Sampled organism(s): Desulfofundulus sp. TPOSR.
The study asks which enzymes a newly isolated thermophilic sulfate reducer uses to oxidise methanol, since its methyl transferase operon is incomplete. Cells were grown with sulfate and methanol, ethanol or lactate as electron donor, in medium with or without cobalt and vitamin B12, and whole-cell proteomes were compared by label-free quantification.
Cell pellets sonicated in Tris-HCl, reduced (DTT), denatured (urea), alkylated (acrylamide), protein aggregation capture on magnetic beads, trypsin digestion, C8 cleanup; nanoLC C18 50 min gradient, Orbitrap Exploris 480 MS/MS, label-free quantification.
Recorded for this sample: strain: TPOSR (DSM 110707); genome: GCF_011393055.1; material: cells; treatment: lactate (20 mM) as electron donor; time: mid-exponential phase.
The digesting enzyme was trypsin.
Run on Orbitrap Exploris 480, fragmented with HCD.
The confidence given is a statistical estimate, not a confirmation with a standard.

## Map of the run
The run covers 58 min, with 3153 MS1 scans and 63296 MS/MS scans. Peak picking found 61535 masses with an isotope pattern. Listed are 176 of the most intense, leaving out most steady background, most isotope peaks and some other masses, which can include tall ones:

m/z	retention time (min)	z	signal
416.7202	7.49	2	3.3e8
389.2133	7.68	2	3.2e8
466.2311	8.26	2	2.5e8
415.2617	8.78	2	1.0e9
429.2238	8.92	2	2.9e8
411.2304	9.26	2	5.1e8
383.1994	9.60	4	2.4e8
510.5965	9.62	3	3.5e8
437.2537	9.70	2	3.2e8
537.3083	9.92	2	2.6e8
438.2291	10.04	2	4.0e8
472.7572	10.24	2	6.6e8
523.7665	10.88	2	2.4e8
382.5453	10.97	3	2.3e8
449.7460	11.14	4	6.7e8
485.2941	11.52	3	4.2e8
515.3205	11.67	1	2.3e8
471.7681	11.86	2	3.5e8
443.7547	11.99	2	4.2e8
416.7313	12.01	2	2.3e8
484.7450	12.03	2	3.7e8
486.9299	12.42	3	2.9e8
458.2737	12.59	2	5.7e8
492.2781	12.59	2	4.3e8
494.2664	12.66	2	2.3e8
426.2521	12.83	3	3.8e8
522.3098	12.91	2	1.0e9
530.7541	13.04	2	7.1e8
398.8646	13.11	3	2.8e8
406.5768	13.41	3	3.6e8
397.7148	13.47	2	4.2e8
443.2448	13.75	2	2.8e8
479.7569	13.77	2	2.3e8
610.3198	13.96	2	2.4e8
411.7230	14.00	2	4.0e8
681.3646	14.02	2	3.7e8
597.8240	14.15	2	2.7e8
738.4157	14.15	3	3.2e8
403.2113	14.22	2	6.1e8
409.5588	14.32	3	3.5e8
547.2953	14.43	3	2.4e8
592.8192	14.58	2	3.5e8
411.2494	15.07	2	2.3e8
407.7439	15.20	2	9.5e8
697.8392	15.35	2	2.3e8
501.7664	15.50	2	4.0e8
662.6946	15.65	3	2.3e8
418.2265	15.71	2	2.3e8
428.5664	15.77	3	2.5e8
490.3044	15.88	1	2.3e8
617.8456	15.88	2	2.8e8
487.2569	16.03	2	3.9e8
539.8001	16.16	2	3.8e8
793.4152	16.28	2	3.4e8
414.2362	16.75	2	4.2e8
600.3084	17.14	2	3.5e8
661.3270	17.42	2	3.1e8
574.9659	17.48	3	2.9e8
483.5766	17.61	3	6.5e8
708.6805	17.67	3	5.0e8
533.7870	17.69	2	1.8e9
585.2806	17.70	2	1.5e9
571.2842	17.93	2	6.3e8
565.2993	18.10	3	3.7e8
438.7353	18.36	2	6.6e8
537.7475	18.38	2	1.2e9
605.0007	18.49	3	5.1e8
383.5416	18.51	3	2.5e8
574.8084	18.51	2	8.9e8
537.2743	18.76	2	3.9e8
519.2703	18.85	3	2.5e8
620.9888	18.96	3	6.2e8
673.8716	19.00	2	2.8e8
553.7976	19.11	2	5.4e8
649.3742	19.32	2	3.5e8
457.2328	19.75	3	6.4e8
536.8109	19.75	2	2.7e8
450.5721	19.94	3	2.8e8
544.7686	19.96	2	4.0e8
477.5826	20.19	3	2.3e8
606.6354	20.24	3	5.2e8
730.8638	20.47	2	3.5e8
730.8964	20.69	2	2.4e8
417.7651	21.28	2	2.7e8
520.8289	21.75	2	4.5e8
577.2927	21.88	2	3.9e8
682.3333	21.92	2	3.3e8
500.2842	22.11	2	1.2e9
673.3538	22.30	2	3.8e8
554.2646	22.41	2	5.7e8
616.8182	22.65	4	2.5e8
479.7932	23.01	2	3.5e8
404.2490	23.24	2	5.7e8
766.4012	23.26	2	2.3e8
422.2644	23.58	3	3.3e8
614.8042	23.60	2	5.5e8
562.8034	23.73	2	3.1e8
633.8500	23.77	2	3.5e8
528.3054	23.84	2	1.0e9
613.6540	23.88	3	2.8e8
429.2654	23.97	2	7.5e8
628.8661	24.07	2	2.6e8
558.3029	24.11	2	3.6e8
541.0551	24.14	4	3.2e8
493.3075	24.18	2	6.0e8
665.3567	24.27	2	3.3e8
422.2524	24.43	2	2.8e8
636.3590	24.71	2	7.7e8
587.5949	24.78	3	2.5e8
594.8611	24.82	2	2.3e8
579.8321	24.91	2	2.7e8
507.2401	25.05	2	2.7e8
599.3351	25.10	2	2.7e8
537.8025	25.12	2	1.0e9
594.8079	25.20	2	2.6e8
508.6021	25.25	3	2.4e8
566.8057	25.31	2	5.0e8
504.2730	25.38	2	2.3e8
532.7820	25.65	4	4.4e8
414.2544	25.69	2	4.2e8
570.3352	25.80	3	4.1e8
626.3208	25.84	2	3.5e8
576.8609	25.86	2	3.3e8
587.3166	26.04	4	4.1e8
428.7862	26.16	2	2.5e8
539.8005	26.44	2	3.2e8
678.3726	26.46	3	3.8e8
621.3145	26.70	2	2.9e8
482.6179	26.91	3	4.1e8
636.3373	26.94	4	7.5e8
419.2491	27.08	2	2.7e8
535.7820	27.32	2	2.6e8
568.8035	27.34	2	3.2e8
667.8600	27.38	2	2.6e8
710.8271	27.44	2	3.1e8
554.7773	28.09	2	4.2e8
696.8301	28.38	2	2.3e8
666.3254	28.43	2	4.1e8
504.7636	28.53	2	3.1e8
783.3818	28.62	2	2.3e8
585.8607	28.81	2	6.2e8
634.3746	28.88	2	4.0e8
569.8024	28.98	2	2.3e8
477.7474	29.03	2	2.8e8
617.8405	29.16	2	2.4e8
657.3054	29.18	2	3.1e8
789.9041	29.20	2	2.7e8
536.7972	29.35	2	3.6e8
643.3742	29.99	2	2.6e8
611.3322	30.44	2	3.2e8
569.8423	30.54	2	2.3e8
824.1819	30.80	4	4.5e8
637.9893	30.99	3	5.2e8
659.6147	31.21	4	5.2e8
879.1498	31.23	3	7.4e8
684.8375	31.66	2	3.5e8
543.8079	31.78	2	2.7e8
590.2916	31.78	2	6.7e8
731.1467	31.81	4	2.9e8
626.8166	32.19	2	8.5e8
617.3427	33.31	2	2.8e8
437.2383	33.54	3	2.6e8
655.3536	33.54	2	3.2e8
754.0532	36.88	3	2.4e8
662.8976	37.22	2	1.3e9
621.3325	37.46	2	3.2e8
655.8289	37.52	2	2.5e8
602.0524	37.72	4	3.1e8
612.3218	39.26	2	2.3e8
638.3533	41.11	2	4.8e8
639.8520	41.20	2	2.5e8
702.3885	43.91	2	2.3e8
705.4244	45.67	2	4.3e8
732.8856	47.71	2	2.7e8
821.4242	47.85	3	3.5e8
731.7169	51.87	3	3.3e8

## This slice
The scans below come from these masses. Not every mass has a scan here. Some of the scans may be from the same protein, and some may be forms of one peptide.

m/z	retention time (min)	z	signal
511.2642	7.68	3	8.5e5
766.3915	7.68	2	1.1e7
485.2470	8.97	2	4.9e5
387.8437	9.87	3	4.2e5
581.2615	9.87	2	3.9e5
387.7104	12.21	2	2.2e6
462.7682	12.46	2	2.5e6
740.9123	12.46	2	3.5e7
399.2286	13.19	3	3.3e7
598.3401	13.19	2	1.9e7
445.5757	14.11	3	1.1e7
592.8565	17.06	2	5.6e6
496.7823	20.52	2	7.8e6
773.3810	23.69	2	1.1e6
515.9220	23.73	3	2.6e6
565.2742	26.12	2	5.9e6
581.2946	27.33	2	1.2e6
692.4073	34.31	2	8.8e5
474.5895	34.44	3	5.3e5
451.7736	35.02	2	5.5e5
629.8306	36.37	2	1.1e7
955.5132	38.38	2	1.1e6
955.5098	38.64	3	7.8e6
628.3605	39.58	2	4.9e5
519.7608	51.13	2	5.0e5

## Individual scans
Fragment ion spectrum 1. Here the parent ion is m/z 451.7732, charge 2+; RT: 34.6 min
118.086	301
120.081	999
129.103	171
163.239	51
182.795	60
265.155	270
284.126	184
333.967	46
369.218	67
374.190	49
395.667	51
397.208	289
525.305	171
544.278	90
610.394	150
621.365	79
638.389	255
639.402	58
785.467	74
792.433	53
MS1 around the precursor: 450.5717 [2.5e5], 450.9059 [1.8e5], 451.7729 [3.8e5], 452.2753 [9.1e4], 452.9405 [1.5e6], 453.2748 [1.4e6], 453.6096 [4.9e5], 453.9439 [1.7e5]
Marked peaks:
118.086  y1
265.155  y2
525.305  b5
638.389  b6
621.365  b6-17
610.394  a6
284.126  int(PDA)
397.208  int(LPDA)
544.278  int(PDALF)
120.081  imm. F
Best hit: KLPDALFV
Reliability: likely, 75%
Close rivals: none close
Protein: Small ribosomal subunit protein uS2 (rpsB, A0A1M6B2R9, Desulfofundulus thermosubterraneus), if the peptide is right

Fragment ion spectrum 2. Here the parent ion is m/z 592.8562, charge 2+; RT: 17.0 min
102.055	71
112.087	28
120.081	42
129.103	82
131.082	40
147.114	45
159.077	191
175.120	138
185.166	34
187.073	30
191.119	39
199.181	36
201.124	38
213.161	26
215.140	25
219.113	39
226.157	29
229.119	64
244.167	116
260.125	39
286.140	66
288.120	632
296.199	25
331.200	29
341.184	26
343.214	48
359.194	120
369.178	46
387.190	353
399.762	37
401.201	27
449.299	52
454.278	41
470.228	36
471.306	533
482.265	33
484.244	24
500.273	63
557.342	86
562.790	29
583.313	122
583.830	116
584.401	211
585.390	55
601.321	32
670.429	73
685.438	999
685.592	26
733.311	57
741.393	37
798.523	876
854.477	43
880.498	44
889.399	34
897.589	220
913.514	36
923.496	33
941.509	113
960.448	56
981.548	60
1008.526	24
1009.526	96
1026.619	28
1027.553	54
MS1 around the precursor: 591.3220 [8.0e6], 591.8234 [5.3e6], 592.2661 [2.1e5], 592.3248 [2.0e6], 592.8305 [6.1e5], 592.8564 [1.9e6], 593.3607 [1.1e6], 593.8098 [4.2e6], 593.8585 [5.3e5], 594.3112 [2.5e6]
Marked peaks: no ion series assigned
Best hit: no confident match

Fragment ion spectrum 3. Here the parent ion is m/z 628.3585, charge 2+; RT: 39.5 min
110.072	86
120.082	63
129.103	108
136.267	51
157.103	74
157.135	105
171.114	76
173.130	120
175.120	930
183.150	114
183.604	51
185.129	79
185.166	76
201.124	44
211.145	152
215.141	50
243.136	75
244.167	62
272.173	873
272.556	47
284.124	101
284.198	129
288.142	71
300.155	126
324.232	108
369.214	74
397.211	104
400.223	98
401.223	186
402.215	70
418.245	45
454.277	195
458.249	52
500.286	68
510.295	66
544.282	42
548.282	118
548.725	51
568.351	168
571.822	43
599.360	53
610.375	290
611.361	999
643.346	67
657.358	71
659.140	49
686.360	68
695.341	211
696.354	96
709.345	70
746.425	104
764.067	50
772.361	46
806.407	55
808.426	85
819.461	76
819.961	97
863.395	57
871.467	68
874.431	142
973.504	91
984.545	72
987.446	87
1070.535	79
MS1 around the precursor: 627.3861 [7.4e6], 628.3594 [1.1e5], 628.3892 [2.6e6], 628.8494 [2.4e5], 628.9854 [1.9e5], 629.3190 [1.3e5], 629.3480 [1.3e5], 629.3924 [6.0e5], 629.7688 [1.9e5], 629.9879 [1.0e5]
Marked peaks:
175.120  y1
272.173  y2
500.286  y4
599.360  y5
746.425  y6
571.822  y10^2
211.145  b2
397.211  b4
510.295  b5
984.545  b9
183.150  a2
369.214  a4
284.124  int(PDA)
300.155  int(DAL)
544.282  int(PDALF)
643.346  int(PDALFV)
120.082  imm. F
Best hit: LPDALFVIDPR
Reliability: near certain, 99%
Close rivals: none close
Protein: Small ribosomal subunit protein uS2 (rpsB, A0A1M6B2R9, Desulfofundulus thermosubterraneus)

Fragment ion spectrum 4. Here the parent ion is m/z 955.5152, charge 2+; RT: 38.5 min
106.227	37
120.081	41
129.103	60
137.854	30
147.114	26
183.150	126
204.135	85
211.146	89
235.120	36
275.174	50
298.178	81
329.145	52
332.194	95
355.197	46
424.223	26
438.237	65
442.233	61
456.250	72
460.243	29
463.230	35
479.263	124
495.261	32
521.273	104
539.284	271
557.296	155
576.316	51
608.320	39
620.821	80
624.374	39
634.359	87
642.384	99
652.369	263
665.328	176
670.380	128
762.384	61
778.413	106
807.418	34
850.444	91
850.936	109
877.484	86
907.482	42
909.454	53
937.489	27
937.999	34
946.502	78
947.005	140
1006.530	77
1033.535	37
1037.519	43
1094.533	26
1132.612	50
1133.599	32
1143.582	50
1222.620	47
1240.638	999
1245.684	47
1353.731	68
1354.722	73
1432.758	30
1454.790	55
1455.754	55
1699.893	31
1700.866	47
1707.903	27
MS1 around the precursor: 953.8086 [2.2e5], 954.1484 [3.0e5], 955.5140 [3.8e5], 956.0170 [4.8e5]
Marked peaks:
147.114  y1
275.174  y2
1240.638  y9
620.821  y9^2
1353.731  y10
557.296  b5
670.380  b6
129.103  y1-18
1222.620  y9-18
539.284  b5-18
652.369  b6-18
642.384  a6
946.502  precursor-18^2
947.005  precursor-17^2
Best hit: KEVAELMHEK(+42.01)ERLQK
Reliability: long shot, 25%
Close rivals: none close
Protein: Small ribosomal subunit protein uS2 (rpsB, A0A1M6B2R9, Desulfofundulus thermosubterraneus), if the peptide is right

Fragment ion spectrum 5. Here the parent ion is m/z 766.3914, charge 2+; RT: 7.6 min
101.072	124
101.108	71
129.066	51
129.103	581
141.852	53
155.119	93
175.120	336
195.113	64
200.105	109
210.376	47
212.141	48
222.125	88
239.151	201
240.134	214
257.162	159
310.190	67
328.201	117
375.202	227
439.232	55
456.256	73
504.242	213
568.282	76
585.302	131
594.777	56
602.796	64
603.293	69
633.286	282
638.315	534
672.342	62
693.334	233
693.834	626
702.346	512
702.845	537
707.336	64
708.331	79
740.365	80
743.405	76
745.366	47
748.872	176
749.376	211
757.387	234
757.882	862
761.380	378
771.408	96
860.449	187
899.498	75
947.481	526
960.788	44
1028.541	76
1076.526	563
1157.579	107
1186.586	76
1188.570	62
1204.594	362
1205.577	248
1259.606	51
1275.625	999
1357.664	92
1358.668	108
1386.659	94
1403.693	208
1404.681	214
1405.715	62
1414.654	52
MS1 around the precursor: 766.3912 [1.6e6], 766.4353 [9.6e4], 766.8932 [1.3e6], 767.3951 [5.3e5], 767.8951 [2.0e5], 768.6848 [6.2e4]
Marked peaks:
175.120  y1
375.202  y3
504.242  y4
633.286  y5
761.380  y6
860.449  y7
947.481  y8
1076.526  y9
1204.594  y10
602.796  y10^2
1275.625  y11
638.315  y11^2
1403.693  y12
702.346  y12^2
257.162  b2
328.201  b3
456.256  b4
585.302  b5
672.342  b6
771.408  b7
899.498  b8
1028.541  b9
1157.579  b10
1357.664  b12
1186.586  y10-18
1386.659  y12-17
693.334  y12-18^2
693.834  y12-17^2
239.151  b2-18
240.134  b2-17
310.190  b3-18
439.232  b4-17
568.282  b5-17
101.108  a1
743.405  a7
757.387  precursor-18^2
757.882  precursor-17^2
200.105  int(QA)
101.072  imm. Q
603.293  y10^2 M+1
702.845  y12^2 M+1
1358.668  b12 M+1
Best hit: KQAQESVKEEAER
Reliability: near certain, 99%
Close rivals: none close
Protein: Small ribosomal subunit protein uS2 (rpsB, A0A1M6B2R9, Desulfofundulus thermosubterraneus)

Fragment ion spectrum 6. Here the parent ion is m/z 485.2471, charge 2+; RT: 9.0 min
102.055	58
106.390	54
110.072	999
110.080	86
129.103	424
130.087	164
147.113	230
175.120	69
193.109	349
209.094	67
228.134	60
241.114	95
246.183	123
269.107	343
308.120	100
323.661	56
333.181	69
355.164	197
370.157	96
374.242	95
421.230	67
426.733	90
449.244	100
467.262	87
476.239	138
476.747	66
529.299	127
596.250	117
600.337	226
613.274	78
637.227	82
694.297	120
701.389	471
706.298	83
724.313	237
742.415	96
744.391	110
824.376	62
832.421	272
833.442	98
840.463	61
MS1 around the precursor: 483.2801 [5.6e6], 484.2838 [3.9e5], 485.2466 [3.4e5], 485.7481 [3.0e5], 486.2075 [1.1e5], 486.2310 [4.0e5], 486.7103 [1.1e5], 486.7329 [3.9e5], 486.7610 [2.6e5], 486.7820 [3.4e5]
Marked peaks:
147.113  y1
246.183  y2
374.242  y3
600.337  y5
701.389  y6
832.421  y7
269.107  b2
370.157  b3
596.250  b5
724.313  b6
129.103  y1-18
130.087  y1-17
706.298  b6-18
241.114  a2
476.239  precursor-18^2
228.134  int(QV)
355.164  int(PEQ)
102.055  imm. E
110.072  imm. H
Best hit: HMTPEQVK
Reliability: near certain, 99%
Close rivals: none close
Protein: Dissimilatory adenylylsulfate reductase alpha subunit (SAMN02745219_01758, A0A1M6GJN9, Desulfofundulus thermosubterraneus)

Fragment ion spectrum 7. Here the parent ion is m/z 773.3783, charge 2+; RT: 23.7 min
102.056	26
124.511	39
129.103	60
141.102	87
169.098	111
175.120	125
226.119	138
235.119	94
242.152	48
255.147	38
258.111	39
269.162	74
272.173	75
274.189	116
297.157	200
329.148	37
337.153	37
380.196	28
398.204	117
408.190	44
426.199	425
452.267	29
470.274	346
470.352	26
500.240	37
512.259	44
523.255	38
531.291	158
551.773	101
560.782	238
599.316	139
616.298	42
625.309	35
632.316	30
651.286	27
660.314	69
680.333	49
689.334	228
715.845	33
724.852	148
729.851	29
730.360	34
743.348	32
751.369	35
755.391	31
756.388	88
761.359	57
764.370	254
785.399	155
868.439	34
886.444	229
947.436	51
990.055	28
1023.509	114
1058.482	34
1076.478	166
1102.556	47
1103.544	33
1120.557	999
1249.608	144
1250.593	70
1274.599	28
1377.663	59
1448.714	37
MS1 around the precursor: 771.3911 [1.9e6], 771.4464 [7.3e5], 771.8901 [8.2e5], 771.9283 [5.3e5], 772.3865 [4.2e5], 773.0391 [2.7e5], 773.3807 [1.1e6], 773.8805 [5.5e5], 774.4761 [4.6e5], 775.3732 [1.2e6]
Marked peaks:
175.120  y1
272.173  y2
470.274  y4
599.316  y5
785.399  y6
886.444  y7
1023.509  y8
512.259  y8^2
1120.557  y9
560.782  y9^2
1249.608  y10
625.309  y10^2
1377.663  y12
689.334  y12^2
1448.714  y13
724.852  y13^2
169.098  b2
226.119  b3
297.157  b4
426.199  b5
523.255  b6
660.314  b7
761.359  b8
947.436  b9
1076.478  b10
1274.599  b12
255.147  y2-17
452.267  y4-18
868.439  y7-18
1102.556  y9-18
1103.544  y9-17
551.773  y9-18^2
616.298  y10-18^2
680.333  y12-18^2
715.845  y13-18^2
408.190  b5-18
743.348  b8-18
1058.482  b10-18
141.102  a2
269.162  a4
398.204  a5
632.316  a7
764.370  precursor-18^2
235.119  int(PH)
258.111  int(GAE)
329.148  int(AGAE)
102.056  imm. E
Best hit: PAGAEPHTWEPTPR
Reliability: near certain, 99%
Close rivals: none close
Protein: Zinc transport system substrate-binding protein (SAMN02745219_02043, A0A1M6HM04, Desulfofundulus thermosubterraneus)

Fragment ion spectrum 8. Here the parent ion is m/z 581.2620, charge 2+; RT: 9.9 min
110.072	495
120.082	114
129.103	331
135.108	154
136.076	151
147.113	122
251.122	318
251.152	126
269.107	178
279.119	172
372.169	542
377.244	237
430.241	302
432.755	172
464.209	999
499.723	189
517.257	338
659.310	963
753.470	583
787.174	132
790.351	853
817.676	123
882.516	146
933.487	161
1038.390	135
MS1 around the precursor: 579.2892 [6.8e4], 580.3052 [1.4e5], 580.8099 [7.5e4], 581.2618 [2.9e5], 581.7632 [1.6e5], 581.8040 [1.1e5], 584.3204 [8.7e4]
Marked peaks:
430.241  y4
659.310  y7
790.351  y8
464.209  y9^2
499.723  y10^2
372.169  b3
269.107  int(HM)
110.072  imm. H
136.076  imm. Y
Best hit: YAHMGGDASPR
Reliability: near certain, 98%
Close rivals: none close
Protein: Dissimilatory adenylylsulfate reductase alpha subunit (SAMN02745219_01758, A0A1M6GJN9, Desulfofundulus thermosubterraneus)

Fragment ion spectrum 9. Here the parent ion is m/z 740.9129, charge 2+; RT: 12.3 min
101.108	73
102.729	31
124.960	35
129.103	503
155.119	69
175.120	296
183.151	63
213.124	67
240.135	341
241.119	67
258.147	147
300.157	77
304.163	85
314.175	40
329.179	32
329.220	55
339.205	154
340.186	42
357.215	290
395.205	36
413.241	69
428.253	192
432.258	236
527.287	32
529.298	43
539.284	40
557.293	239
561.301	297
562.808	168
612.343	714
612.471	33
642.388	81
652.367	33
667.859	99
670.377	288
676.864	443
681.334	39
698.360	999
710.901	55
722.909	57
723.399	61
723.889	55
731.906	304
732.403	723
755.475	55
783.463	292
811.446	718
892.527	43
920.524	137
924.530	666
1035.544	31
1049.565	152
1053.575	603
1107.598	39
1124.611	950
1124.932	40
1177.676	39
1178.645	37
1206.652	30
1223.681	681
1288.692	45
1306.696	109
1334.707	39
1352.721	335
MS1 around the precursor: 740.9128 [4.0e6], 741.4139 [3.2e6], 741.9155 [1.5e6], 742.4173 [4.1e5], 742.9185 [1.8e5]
Marked peaks:
175.120  y1
304.163  y2
432.258  y3
561.301  y4
698.360  y5
811.446  y6
924.530  y7
1053.575  y8
527.287  y8^2
1124.611  y9
562.808  y9^2
1223.681  y10
612.343  y10^2
1352.721  y11
676.864  y11^2
258.147  b2
357.215  b3
428.253  b4
557.293  b5
670.377  b6
783.463  b7
920.524  b8
1049.565  b9
1306.696  b11
681.334  y5-17
1206.652  y10-17
1334.707  y11-18
667.859  y11-18^2
240.135  b2-18
241.119  b2-17
339.205  b3-18
340.186  b3-17
539.284  b5-18
652.367  b6-18
1288.692  b11-18
101.108  a1
329.220  a3
529.298  a5
642.388  a6
892.527  a8
731.906  precursor-18^2
732.403  precursor-17^2
300.157  int(EVA)
314.175  int(AEL)
395.205  int(HEK)
413.241  int(VAEL)
Best hit: KEVAELLHEKER
Reliability: near certain, 99%
Close rivals: none close
Protein: a variant or close relative of Small ribosomal subunit protein uS2 (rpsB, A0A1M6B2R9, Desulfofundulus thermosubterraneus)

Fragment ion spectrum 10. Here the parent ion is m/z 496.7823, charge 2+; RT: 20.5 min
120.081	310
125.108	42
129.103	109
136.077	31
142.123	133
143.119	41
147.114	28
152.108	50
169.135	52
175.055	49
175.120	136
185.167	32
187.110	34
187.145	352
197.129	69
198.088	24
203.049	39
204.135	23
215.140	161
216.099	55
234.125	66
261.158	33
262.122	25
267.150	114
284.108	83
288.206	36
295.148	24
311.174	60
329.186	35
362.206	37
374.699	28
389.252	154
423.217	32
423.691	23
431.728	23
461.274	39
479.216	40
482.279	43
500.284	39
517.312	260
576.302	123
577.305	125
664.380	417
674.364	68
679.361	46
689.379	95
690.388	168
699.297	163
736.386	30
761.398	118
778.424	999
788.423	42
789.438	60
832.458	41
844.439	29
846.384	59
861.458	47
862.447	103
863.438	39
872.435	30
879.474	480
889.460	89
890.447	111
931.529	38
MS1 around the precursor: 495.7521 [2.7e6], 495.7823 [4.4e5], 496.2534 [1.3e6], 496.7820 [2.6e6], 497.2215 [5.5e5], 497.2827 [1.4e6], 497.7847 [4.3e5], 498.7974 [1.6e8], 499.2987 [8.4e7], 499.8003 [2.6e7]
Marked peaks:
175.120  y1
288.206  y2
389.252  y3
517.312  y4
664.380  y5
778.424  y6
879.474  y7
215.140  b2
329.186  b3
500.284  y4-17
761.398  y6-17
861.458  y7-18
862.447  y7-17
431.728  y7-17^2
197.129  b2-18
311.174  b3-18
187.145  a2
198.088  int(TN-18)
216.099  int(TN)
234.125  int(NF-28)
262.122  int(NF)
120.081  imm. F
Best hit: LTNFQTIR
Reliability: near certain, 99%
Close rivals: none close
Protein: Small ribosomal subunit protein uS2 (rpsB, A0A1M6B2R9, Desulfofundulus thermosubterraneus)

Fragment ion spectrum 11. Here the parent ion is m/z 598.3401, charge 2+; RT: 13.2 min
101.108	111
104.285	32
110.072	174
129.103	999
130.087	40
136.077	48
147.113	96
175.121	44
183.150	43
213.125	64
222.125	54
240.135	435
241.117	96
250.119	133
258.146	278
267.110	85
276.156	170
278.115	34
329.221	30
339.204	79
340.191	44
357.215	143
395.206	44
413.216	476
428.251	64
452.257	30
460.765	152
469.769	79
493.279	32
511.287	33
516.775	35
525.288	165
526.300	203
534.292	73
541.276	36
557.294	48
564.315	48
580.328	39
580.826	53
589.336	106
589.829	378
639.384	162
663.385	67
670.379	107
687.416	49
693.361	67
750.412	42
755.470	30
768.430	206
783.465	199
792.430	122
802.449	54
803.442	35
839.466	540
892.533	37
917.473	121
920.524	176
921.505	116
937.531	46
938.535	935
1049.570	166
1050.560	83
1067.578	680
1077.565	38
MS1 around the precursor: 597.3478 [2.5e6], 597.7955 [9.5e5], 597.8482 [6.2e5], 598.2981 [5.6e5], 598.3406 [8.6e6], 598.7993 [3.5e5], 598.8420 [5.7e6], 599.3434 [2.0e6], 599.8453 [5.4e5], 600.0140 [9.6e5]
Compared with scan 9, this peptide measures about 285.15 Da lighter. The peaks in common include scan 9's b2, b3, b4, b5, b6, b7, b8 and b9. Shifted by that mass: that scan's y3 to 147.113 (y1 here), y4 to 276.156 (y2 here), y5 to 413.216 (y3 here), y6 to 526.300 (y4 here), y7 to 639.384 (y5 here).
Marked peaks:
147.113  y1
276.156  y2
413.216  y3
526.300  y4
639.384  y5
768.430  y6
839.466  y7
938.535  y8
469.769  y8^2
1067.578  y9
534.292  y9^2
258.146  b2
357.215  b3
428.251  b4
557.294  b5
670.379  b6
783.465  b7
920.524  b8
460.765  b8^2
1049.570  b9
525.288  b9^2
129.103  y1-18
130.087  y1-17
395.206  y3-18
750.412  y6-18
921.505  y8-17
1050.560  y9-17
240.135  b2-18
241.117  b2-17
339.204  b3-18
340.191  b3-17
452.257  b8-17^2
516.775  b9-17^2
101.108  a1
329.221  a3
755.470  a7
892.533  a8
589.336  precursor-18^2
589.829  precursor-17^2
267.110  int(HE)
493.279  int(ELLH)
110.072  imm. H
Best hit: KEVAELLHEK
Reliability: near certain, 99%
Close rivals: none close
Protein: a variant or close relative of Small ribosomal subunit protein uS2 (rpsB, A0A1M6B2R9, Desulfofundulus thermosubterraneus)

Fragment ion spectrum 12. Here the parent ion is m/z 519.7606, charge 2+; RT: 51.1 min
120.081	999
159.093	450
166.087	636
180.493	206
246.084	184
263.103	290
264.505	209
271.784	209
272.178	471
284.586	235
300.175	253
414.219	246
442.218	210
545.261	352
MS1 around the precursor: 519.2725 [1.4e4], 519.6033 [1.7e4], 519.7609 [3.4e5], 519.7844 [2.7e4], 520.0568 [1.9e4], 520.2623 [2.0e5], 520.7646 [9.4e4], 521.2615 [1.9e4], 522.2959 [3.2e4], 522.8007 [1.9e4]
Marked peaks:
166.087  y1
300.175  b2
414.219  b4
545.261  b5
263.103  y2-17
272.178  a2
120.081  imm. F
159.093  imm. W
Best hit: WLGGMLTNF
Reliability: near certain, 98%
Close rivals: none close
Protein: Small ribosomal subunit protein uS2 (rpsB, A0A1M6B2R9, Desulfofundulus thermosubterraneus)

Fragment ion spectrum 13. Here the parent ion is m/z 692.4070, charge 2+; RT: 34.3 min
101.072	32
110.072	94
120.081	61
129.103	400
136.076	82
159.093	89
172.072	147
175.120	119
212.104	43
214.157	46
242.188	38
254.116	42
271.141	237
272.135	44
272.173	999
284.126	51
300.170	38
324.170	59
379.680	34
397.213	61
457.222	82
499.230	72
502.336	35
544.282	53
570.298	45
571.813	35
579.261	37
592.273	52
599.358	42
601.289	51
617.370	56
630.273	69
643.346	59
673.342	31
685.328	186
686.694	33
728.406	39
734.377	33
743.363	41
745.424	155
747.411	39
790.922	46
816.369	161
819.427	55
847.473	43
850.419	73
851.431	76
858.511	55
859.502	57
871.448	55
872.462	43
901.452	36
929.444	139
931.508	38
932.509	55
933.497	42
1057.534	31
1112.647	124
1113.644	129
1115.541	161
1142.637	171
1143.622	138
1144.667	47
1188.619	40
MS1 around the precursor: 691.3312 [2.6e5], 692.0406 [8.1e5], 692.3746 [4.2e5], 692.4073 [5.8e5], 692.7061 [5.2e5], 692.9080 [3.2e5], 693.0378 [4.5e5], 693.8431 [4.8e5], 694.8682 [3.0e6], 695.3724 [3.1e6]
Against scan 3, the neutral mass is about 128.10 Da heavier. Shared peaks include scan 3's y1, y2, y5 and y10^2. Shifted by that mass: scan 3's b9 to 1112.647 (b10 here).
Marked peaks:
175.120  y1
272.173  y2
599.358  y5
859.502  y7
1142.637  y10
571.813  y10^2
242.188  b2
1112.647  b10
728.406  y6-18
284.126  int(PDA)
397.213  int(LPDA)
544.282  int(PDALF)
643.346  int(PDALFV)
120.081  imm. F
1113.644  b10 M+1
Best hit: KLPDALFVIDPR
Reliability: very likely, 90%
Close rivals: none close
Protein: Small ribosomal subunit protein uS2 (rpsB, A0A1M6B2R9, Desulfofundulus thermosubterraneus)

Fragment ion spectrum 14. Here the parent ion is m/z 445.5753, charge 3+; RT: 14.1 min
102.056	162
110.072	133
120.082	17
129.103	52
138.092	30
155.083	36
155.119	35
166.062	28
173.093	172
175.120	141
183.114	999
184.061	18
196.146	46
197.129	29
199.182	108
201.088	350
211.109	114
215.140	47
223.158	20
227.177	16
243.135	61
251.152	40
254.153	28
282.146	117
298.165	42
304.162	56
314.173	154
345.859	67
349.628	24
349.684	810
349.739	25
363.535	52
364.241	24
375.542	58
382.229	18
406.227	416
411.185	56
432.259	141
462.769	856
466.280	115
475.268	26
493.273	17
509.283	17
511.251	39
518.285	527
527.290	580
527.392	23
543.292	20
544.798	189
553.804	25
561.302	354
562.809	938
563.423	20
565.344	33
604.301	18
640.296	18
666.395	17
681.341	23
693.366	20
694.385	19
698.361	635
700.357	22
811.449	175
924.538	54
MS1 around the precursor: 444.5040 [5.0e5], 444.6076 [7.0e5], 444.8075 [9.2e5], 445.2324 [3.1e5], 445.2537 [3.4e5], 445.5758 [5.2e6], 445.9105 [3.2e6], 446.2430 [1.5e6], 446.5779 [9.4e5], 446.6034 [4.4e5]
Compared with scan 9, this peptide measures about 146.11 Da lighter. Shared peaks include that scan's y2, y3, y4, y5, y6, y7, y8^2 and y9^2. Moved by the same mass: that scan's b3 to 211.109 (b2 here), b4 to 282.146 (b3 here), b5 to 411.185 (b4 here).
Marked peaks:
175.120  y1
304.162  y2
432.259  y3
561.302  y4
698.361  y5
349.684  y5^2
811.449  y6
406.227  y6^2
924.538  y7
462.769  y7^2
527.290  y8^2
562.809  y9^2
375.542  y9^3
211.109  b2
282.146  b3
411.185  b4
543.292  y4-18
681.341  y5-17
518.285  y8-18^2
553.804  y9-18^2
183.114  a2
254.153  a3
173.093  int(AE-28)
199.182  int(LL-28)
201.088  int(AE)
215.140  int(EL-28)
223.158  int(LH-28)
227.177  int(LL)
243.135  int(EL)
251.152  int(LH)
314.173  int(AEL)
102.056  imm. E
110.072  imm. H
Best hit: (-18.01)-EVAELLHEKER
Reliability: likely, 75%
Close rivals: none close
Protein: a variant or close relative of Small ribosomal subunit protein uS2 (rpsB, A0A1M6B2R9, Desulfofundulus thermosubterraneus), if the peptide is right

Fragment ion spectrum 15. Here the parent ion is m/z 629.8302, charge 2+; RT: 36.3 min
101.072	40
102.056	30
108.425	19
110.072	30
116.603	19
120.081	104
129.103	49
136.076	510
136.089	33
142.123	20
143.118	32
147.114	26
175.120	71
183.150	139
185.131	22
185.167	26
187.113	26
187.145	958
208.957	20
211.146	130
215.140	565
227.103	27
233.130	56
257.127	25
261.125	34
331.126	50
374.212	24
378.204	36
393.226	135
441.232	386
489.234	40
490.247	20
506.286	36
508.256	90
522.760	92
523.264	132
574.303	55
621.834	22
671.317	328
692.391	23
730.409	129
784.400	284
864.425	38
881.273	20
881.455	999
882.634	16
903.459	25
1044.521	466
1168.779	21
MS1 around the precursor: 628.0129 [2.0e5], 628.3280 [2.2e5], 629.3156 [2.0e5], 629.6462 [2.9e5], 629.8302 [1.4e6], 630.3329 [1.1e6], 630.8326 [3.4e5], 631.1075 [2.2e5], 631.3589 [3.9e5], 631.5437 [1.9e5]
Marked peaks:
175.120  y1
393.226  y3
508.256  y4
671.317  y5
784.400  y6
881.455  y7
441.232  y7^2
1044.521  y8
522.760  y8^2
215.140  b2
378.204  b3
490.247  y4-18
864.425  y7-17
187.145  a2
183.150  int(PL-28)
211.146  int(PL)
233.130  int(YP-28)
261.125  int(YP)
374.212  int(IYP)
489.234  int(PLYD)
120.081  imm. F
136.076  imm. Y
Best hit: TIYPLYDFAR
Reliability: near certain, 99%
Close rivals: none close
Protein: Zinc transport system substrate-binding protein (SAMN02745219_02043, A0A1M6HM04, Desulfofundulus thermosubterraneus)

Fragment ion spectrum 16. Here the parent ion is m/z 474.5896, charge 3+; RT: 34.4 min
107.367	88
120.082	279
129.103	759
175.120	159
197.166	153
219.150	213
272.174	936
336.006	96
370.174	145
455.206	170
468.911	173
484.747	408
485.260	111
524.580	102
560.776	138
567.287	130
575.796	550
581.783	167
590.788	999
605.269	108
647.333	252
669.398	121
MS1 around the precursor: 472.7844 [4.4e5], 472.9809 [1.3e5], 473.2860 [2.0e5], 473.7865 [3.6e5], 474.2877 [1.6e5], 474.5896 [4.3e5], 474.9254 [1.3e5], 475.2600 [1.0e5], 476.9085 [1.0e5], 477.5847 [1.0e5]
Marked peaks:
175.120  y1
272.174  y2
484.747  y8^2
590.788  y10^2
647.333  y11^2
575.796  b10^2
581.783  y10-18^2
567.287  b10-17^2
468.911  precursor-17^3
120.082  imm. F
Best hit: KLPDALFVIDPR and a calcium ion in place of two protons (+37.947 Da), position not fixed by the fragments
Reliability: toss-up, 40%
Close rivals: none close
Protein: Small ribosomal subunit protein uS2 (rpsB, A0A1M6B2R9, Desulfofundulus thermosubterraneus), if the peptide is right

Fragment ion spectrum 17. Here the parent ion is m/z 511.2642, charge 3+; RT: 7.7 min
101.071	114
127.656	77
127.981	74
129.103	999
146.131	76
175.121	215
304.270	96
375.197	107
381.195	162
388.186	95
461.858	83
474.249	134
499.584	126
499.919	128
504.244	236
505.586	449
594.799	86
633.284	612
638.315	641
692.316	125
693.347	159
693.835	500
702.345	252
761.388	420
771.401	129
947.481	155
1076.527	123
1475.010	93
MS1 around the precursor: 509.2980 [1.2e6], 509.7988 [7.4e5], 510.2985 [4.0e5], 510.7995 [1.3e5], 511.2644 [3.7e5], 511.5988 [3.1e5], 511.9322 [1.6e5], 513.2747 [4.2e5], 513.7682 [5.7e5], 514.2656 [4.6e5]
The same neutral mass as scan 5, in a different charge state and at about the same time. Recurring here: scan 5's y3, y4, y5, y6, y8, y9, y11^2 and y12^2.
Marked peaks:
175.121  y1
375.197  y3
504.244  y4
633.284  y5
761.388  y6
381.195  y6^2
947.481  y8
474.249  y8^2
1076.527  y9
638.315  y11^2
702.345  y12^2
771.401  b7
693.347  y12-18^2
693.835  y12-17^2
505.586  precursor-17^3
101.071  imm. Q
Best hit: KQAQESVKEEAER
Reliability: near certain, 99%
Close rivals: none close
Protein: Small ribosomal subunit protein uS2 (rpsB, A0A1M6B2R9, Desulfofundulus thermosubterraneus)

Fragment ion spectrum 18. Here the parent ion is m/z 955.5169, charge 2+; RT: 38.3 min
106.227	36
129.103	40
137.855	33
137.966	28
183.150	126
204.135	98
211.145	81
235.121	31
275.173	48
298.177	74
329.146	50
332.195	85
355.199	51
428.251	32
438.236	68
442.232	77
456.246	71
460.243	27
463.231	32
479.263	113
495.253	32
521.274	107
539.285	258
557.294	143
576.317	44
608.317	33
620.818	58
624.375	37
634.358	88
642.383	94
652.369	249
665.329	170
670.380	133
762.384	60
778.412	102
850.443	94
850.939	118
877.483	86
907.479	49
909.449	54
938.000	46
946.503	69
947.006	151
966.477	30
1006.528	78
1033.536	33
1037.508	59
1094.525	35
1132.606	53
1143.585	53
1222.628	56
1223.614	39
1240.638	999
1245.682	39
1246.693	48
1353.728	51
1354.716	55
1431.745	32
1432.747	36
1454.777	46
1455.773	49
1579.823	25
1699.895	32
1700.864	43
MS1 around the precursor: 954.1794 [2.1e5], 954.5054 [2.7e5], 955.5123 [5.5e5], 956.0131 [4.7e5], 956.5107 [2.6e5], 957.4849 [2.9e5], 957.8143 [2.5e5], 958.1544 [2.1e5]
Marked peaks:
275.173  y2
1240.638  y9
620.818  y9^2
1353.728  y10
428.251  b4
557.294  b5
670.380  b6
129.103  y1-18
1222.628  y9-18
1223.614  y9-17
539.285  b5-18
652.369  b6-18
642.383  a6
946.503  precursor-18^2
947.006  precursor-17^2
Best hit: KEVAELMHEK(+42.01)ERLQK
Reliability: toss-up, 40%
Close rivals: none close
Protein: Small ribosomal subunit protein uS2 (rpsB, A0A1M6B2R9, Desulfofundulus thermosubterraneus), if the peptide is right

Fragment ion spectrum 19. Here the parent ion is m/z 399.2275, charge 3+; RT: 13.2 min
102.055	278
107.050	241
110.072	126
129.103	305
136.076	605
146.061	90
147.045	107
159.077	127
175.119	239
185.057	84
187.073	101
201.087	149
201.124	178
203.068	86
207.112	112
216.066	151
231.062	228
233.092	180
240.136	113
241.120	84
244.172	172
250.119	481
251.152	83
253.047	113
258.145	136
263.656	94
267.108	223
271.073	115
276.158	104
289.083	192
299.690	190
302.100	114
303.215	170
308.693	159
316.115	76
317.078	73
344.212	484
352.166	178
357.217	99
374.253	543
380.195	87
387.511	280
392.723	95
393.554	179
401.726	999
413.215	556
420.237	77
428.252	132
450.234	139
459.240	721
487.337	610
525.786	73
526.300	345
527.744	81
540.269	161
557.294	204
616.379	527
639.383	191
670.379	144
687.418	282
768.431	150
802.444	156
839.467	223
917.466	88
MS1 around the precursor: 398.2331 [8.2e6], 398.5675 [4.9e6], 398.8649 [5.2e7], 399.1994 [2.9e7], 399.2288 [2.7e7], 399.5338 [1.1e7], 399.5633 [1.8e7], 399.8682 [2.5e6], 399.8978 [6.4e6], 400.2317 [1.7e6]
Same neutral mass as scan 11, in a different charge state and at about the same time. Shared peaks include scan 11's b5, b6, y2, y3, y4, y5, y6 and y7.
Marked peaks:
276.158  y2
413.215  y3
207.112  y3^2
526.300  y4
263.656  y4^2
639.383  y5
768.431  y6
839.467  y7
420.237  y7^2
258.145  b2
357.217  b3
428.252  b4
557.294  b5
670.379  b6
129.103  y1-18
525.786  y9-17^2
240.136  b2-18
241.120  b2-17
540.269  b5-17
393.554  precursor-17^3
380.195  int(LHE)
102.055  imm. E
110.072  imm. H
Best hit: KEVAELLHEK
Reliability: very likely, 90%
Close rivals: none close
Protein: a variant or close relative of Small ribosomal subunit protein uS2 (rpsB, A0A1M6B2R9, Desulfofundulus thermosubterraneus)
Another precursor seems to contribute: NYDDAELAKR (3+, m/z 398.86): y1 175.119, y2 303.215, y3 374.253, y4 487.337, y5 616.379, y6 687.418, y7 802.444, y8 917.466

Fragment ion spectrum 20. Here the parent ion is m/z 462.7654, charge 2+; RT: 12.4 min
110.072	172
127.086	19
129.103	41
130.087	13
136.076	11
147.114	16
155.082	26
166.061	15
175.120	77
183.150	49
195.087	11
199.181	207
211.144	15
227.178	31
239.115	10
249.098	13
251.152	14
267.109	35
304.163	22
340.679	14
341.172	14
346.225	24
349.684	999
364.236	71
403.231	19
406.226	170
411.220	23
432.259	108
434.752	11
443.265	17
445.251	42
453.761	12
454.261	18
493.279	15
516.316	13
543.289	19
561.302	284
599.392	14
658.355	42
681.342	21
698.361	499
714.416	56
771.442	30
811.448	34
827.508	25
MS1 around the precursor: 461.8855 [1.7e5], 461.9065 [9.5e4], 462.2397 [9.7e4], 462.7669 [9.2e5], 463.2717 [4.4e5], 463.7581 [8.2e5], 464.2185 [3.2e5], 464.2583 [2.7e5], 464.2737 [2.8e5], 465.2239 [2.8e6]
Relative to scan 9, this peptide measures about 556.30 Da lighter. The two peak together, so the shorter may have broken off the longer in the ion source. Recurring here: that scan's y1, y2, y3, y4, y5 and y6. Moved by the same mass: that scan's b8 to 364.236 (b3 here), b9 to 493.279 (b4 here).
Marked peaks:
175.120  y1
304.163  y2
432.259  y3
561.302  y4
698.361  y5
349.684  y5^2
811.448  y6
406.226  y6^2
227.178  b2
364.236  b3
493.279  b4
543.289  y4-18
340.679  y5-18^2
341.172  y5-17^2
346.225  b3-18
199.181  a2
453.761  precursor-18^2
239.115  int(HE-28)
249.098  int(HE-18)
251.152  int(LH)
267.109  int(HE)
110.072  imm. H
Best hit: LLHEKER
Reliability: very likely, 90%
Close rivals: none close
Protein: a variant or close relative of Small ribosomal subunit protein uS2 (rpsB, A0A1M6B2R9, Desulfofundulus thermosubterraneus)

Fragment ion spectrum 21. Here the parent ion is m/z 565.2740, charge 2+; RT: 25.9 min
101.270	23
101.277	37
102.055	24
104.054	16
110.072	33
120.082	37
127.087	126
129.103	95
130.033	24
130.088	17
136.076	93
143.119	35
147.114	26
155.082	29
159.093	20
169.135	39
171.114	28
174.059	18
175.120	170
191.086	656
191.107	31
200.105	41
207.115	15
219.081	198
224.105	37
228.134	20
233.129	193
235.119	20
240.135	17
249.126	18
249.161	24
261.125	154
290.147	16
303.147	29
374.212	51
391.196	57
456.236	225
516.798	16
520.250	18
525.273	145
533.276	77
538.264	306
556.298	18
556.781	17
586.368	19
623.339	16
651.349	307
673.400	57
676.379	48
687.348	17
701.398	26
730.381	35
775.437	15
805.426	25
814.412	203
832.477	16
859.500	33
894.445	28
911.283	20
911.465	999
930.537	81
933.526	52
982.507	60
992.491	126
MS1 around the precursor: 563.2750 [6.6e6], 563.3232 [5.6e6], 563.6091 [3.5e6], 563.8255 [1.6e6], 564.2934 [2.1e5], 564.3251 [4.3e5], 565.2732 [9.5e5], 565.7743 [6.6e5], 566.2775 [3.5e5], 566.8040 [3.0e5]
Marked peaks:
175.120  y1
290.147  y2
391.196  y3
538.264  y4
651.349  y5
814.412  y6
911.465  y7
456.236  y7^2
982.507  y8
219.081  b2
520.250  y4-18
261.125  y4-17^2
894.445  y7-17
155.082  b2-64
191.086  a2
533.276  precursor-64^2
249.126  int(FT)
374.212  int(PYI)
525.273  int(YIFT)
104.054  imm. M
120.082  imm. F
136.076  imm. Y
Best hit: M(+15.99)APYIFTDR
Reliability: near certain, 99%
Close rivals: none close
Protein: Small ribosomal subunit protein uS2 (rpsB, A0A1M6B2R9, Desulfofundulus thermosubterraneus)

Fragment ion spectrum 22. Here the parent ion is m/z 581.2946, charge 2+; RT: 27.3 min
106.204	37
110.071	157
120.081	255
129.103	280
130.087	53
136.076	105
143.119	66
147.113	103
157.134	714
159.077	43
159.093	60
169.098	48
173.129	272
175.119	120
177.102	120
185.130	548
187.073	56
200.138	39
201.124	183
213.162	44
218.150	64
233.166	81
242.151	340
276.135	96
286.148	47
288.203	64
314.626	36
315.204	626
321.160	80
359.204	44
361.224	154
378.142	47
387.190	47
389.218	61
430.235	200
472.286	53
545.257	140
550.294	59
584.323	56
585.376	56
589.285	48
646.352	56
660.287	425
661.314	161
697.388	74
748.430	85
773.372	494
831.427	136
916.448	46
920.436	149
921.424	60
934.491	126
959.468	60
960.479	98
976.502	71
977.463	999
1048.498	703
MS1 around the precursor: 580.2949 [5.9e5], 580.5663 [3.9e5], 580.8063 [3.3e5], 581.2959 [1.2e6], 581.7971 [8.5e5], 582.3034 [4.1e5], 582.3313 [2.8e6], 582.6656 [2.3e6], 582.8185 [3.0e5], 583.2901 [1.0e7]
Marked peaks:
147.113  y1
218.150  y2
315.204  y3
430.235  y4
545.257  y5
660.287  y6
773.372  y7
387.190  y7^2
920.436  y8
977.463  y9
1048.498  y10
185.130  b2
242.151  b3
389.218  b4
129.103  y1-18
130.087  y1-17
200.138  y2-18
201.124  y2-17
157.134  a2
361.224  a4
169.098  int(PA)
276.135  int(AGF)
120.081  imm. F
Best hit: IAGFLDDDPAK
Reliability: near certain, 99%
Close rivals: none close
Protein: Undecaprenyl-phosphate galactose phosphotransferase WbaP (wbaP, A0A6N7ITQ8, Desulfofundulus thermobenzoicus)

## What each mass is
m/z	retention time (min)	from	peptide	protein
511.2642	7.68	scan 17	KQAQESVKEEAER	rpsB
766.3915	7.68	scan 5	KQAQESVKEEAER	rpsB
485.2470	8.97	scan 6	HMTPEQVK	Dissimilatory adenylylsulfate reductase alpha subunit (A0A1M6GJN9)
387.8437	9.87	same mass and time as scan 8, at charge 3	YAHMGGDASPR	Dissimilatory adenylylsulfate reductase alpha subunit (A0A1M6GJN9)
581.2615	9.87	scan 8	YAHMGGDASPR	Dissimilatory adenylylsulfate reductase alpha subunit (A0A1M6GJN9)
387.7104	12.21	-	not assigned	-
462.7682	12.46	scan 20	LLHEKER	a variant or close relative of rpsB
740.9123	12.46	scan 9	KEVAELLHEKER	a variant or close relative of rpsB
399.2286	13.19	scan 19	KEVAELLHEK	a variant or close relative of rpsB
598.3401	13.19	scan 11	KEVAELLHEK	a variant or close relative of rpsB
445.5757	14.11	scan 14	(-18.01)-EVAELLHEKER (uncertain)	a variant or close relative of rpsB, if the peptide is right
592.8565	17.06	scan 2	not assigned	-
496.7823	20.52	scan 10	LTNFQTIR	rpsB
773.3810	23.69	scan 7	PAGAEPHTWEPTPR	Zinc transport system substrate-binding protein (A0A1M6HM04)
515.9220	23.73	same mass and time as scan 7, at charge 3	PAGAEPHTWEPTPR	Zinc transport system substrate-binding protein (A0A1M6HM04)
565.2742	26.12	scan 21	M(+15.99)APYIFTDR	rpsB
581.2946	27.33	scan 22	IAGFLDDDPAK	wbaP
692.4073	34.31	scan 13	KLPDALFVIDPR	rpsB
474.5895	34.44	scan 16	KLPDALFVIDPR with a calcium ion in place of two protons (+37.947 Da) (unlocalised) (only a guess)	rpsB, if the peptide is right
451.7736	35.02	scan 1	KLPDALFV (uncertain)	rpsB, if the peptide is right
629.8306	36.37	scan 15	TIYPLYDFAR	Zinc transport system substrate-binding protein (A0A1M6HM04)
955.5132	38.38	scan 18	KEVAELMHEK(+42.01)ERLQK (only a guess)	rpsB, if the peptide is right
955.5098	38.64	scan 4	KEVAELMHEK(+42.01)ERLQK (only a guess)	rpsB, if the peptide is right
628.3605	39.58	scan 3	LPDALFVIDPR	rpsB
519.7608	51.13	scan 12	WLGGMLTNF	rpsB

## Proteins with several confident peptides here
- Scans 3, 5, 9, 10, 11, 12, 13, 17, 19, 20 and 21: 9 peptides of Small ribosomal subunit protein uS2 (rpsB, A0A1M6B2R9, Desulfofundulus thermosubterraneus) or of its close relatives. Scans 1, 4, 14, 16 and 18 may belong here too.
- Scans 6 and 8: 2 peptides of Dissimilatory adenylylsulfate reductase alpha subunit (SAMN02745219_01758, A0A1M6GJN9, Desulfofundulus thermosubterraneus). These scans cover residues 282-292 and 316-323 of its 585 residues.
- Scans 7 and 15: 2 peptides of Zinc transport system substrate-binding protein (SAMN02745219_02043, A0A1M6HM04, Desulfofundulus thermosubterraneus). These scans cover residues 40-49 and 63-76 of its 318 residues.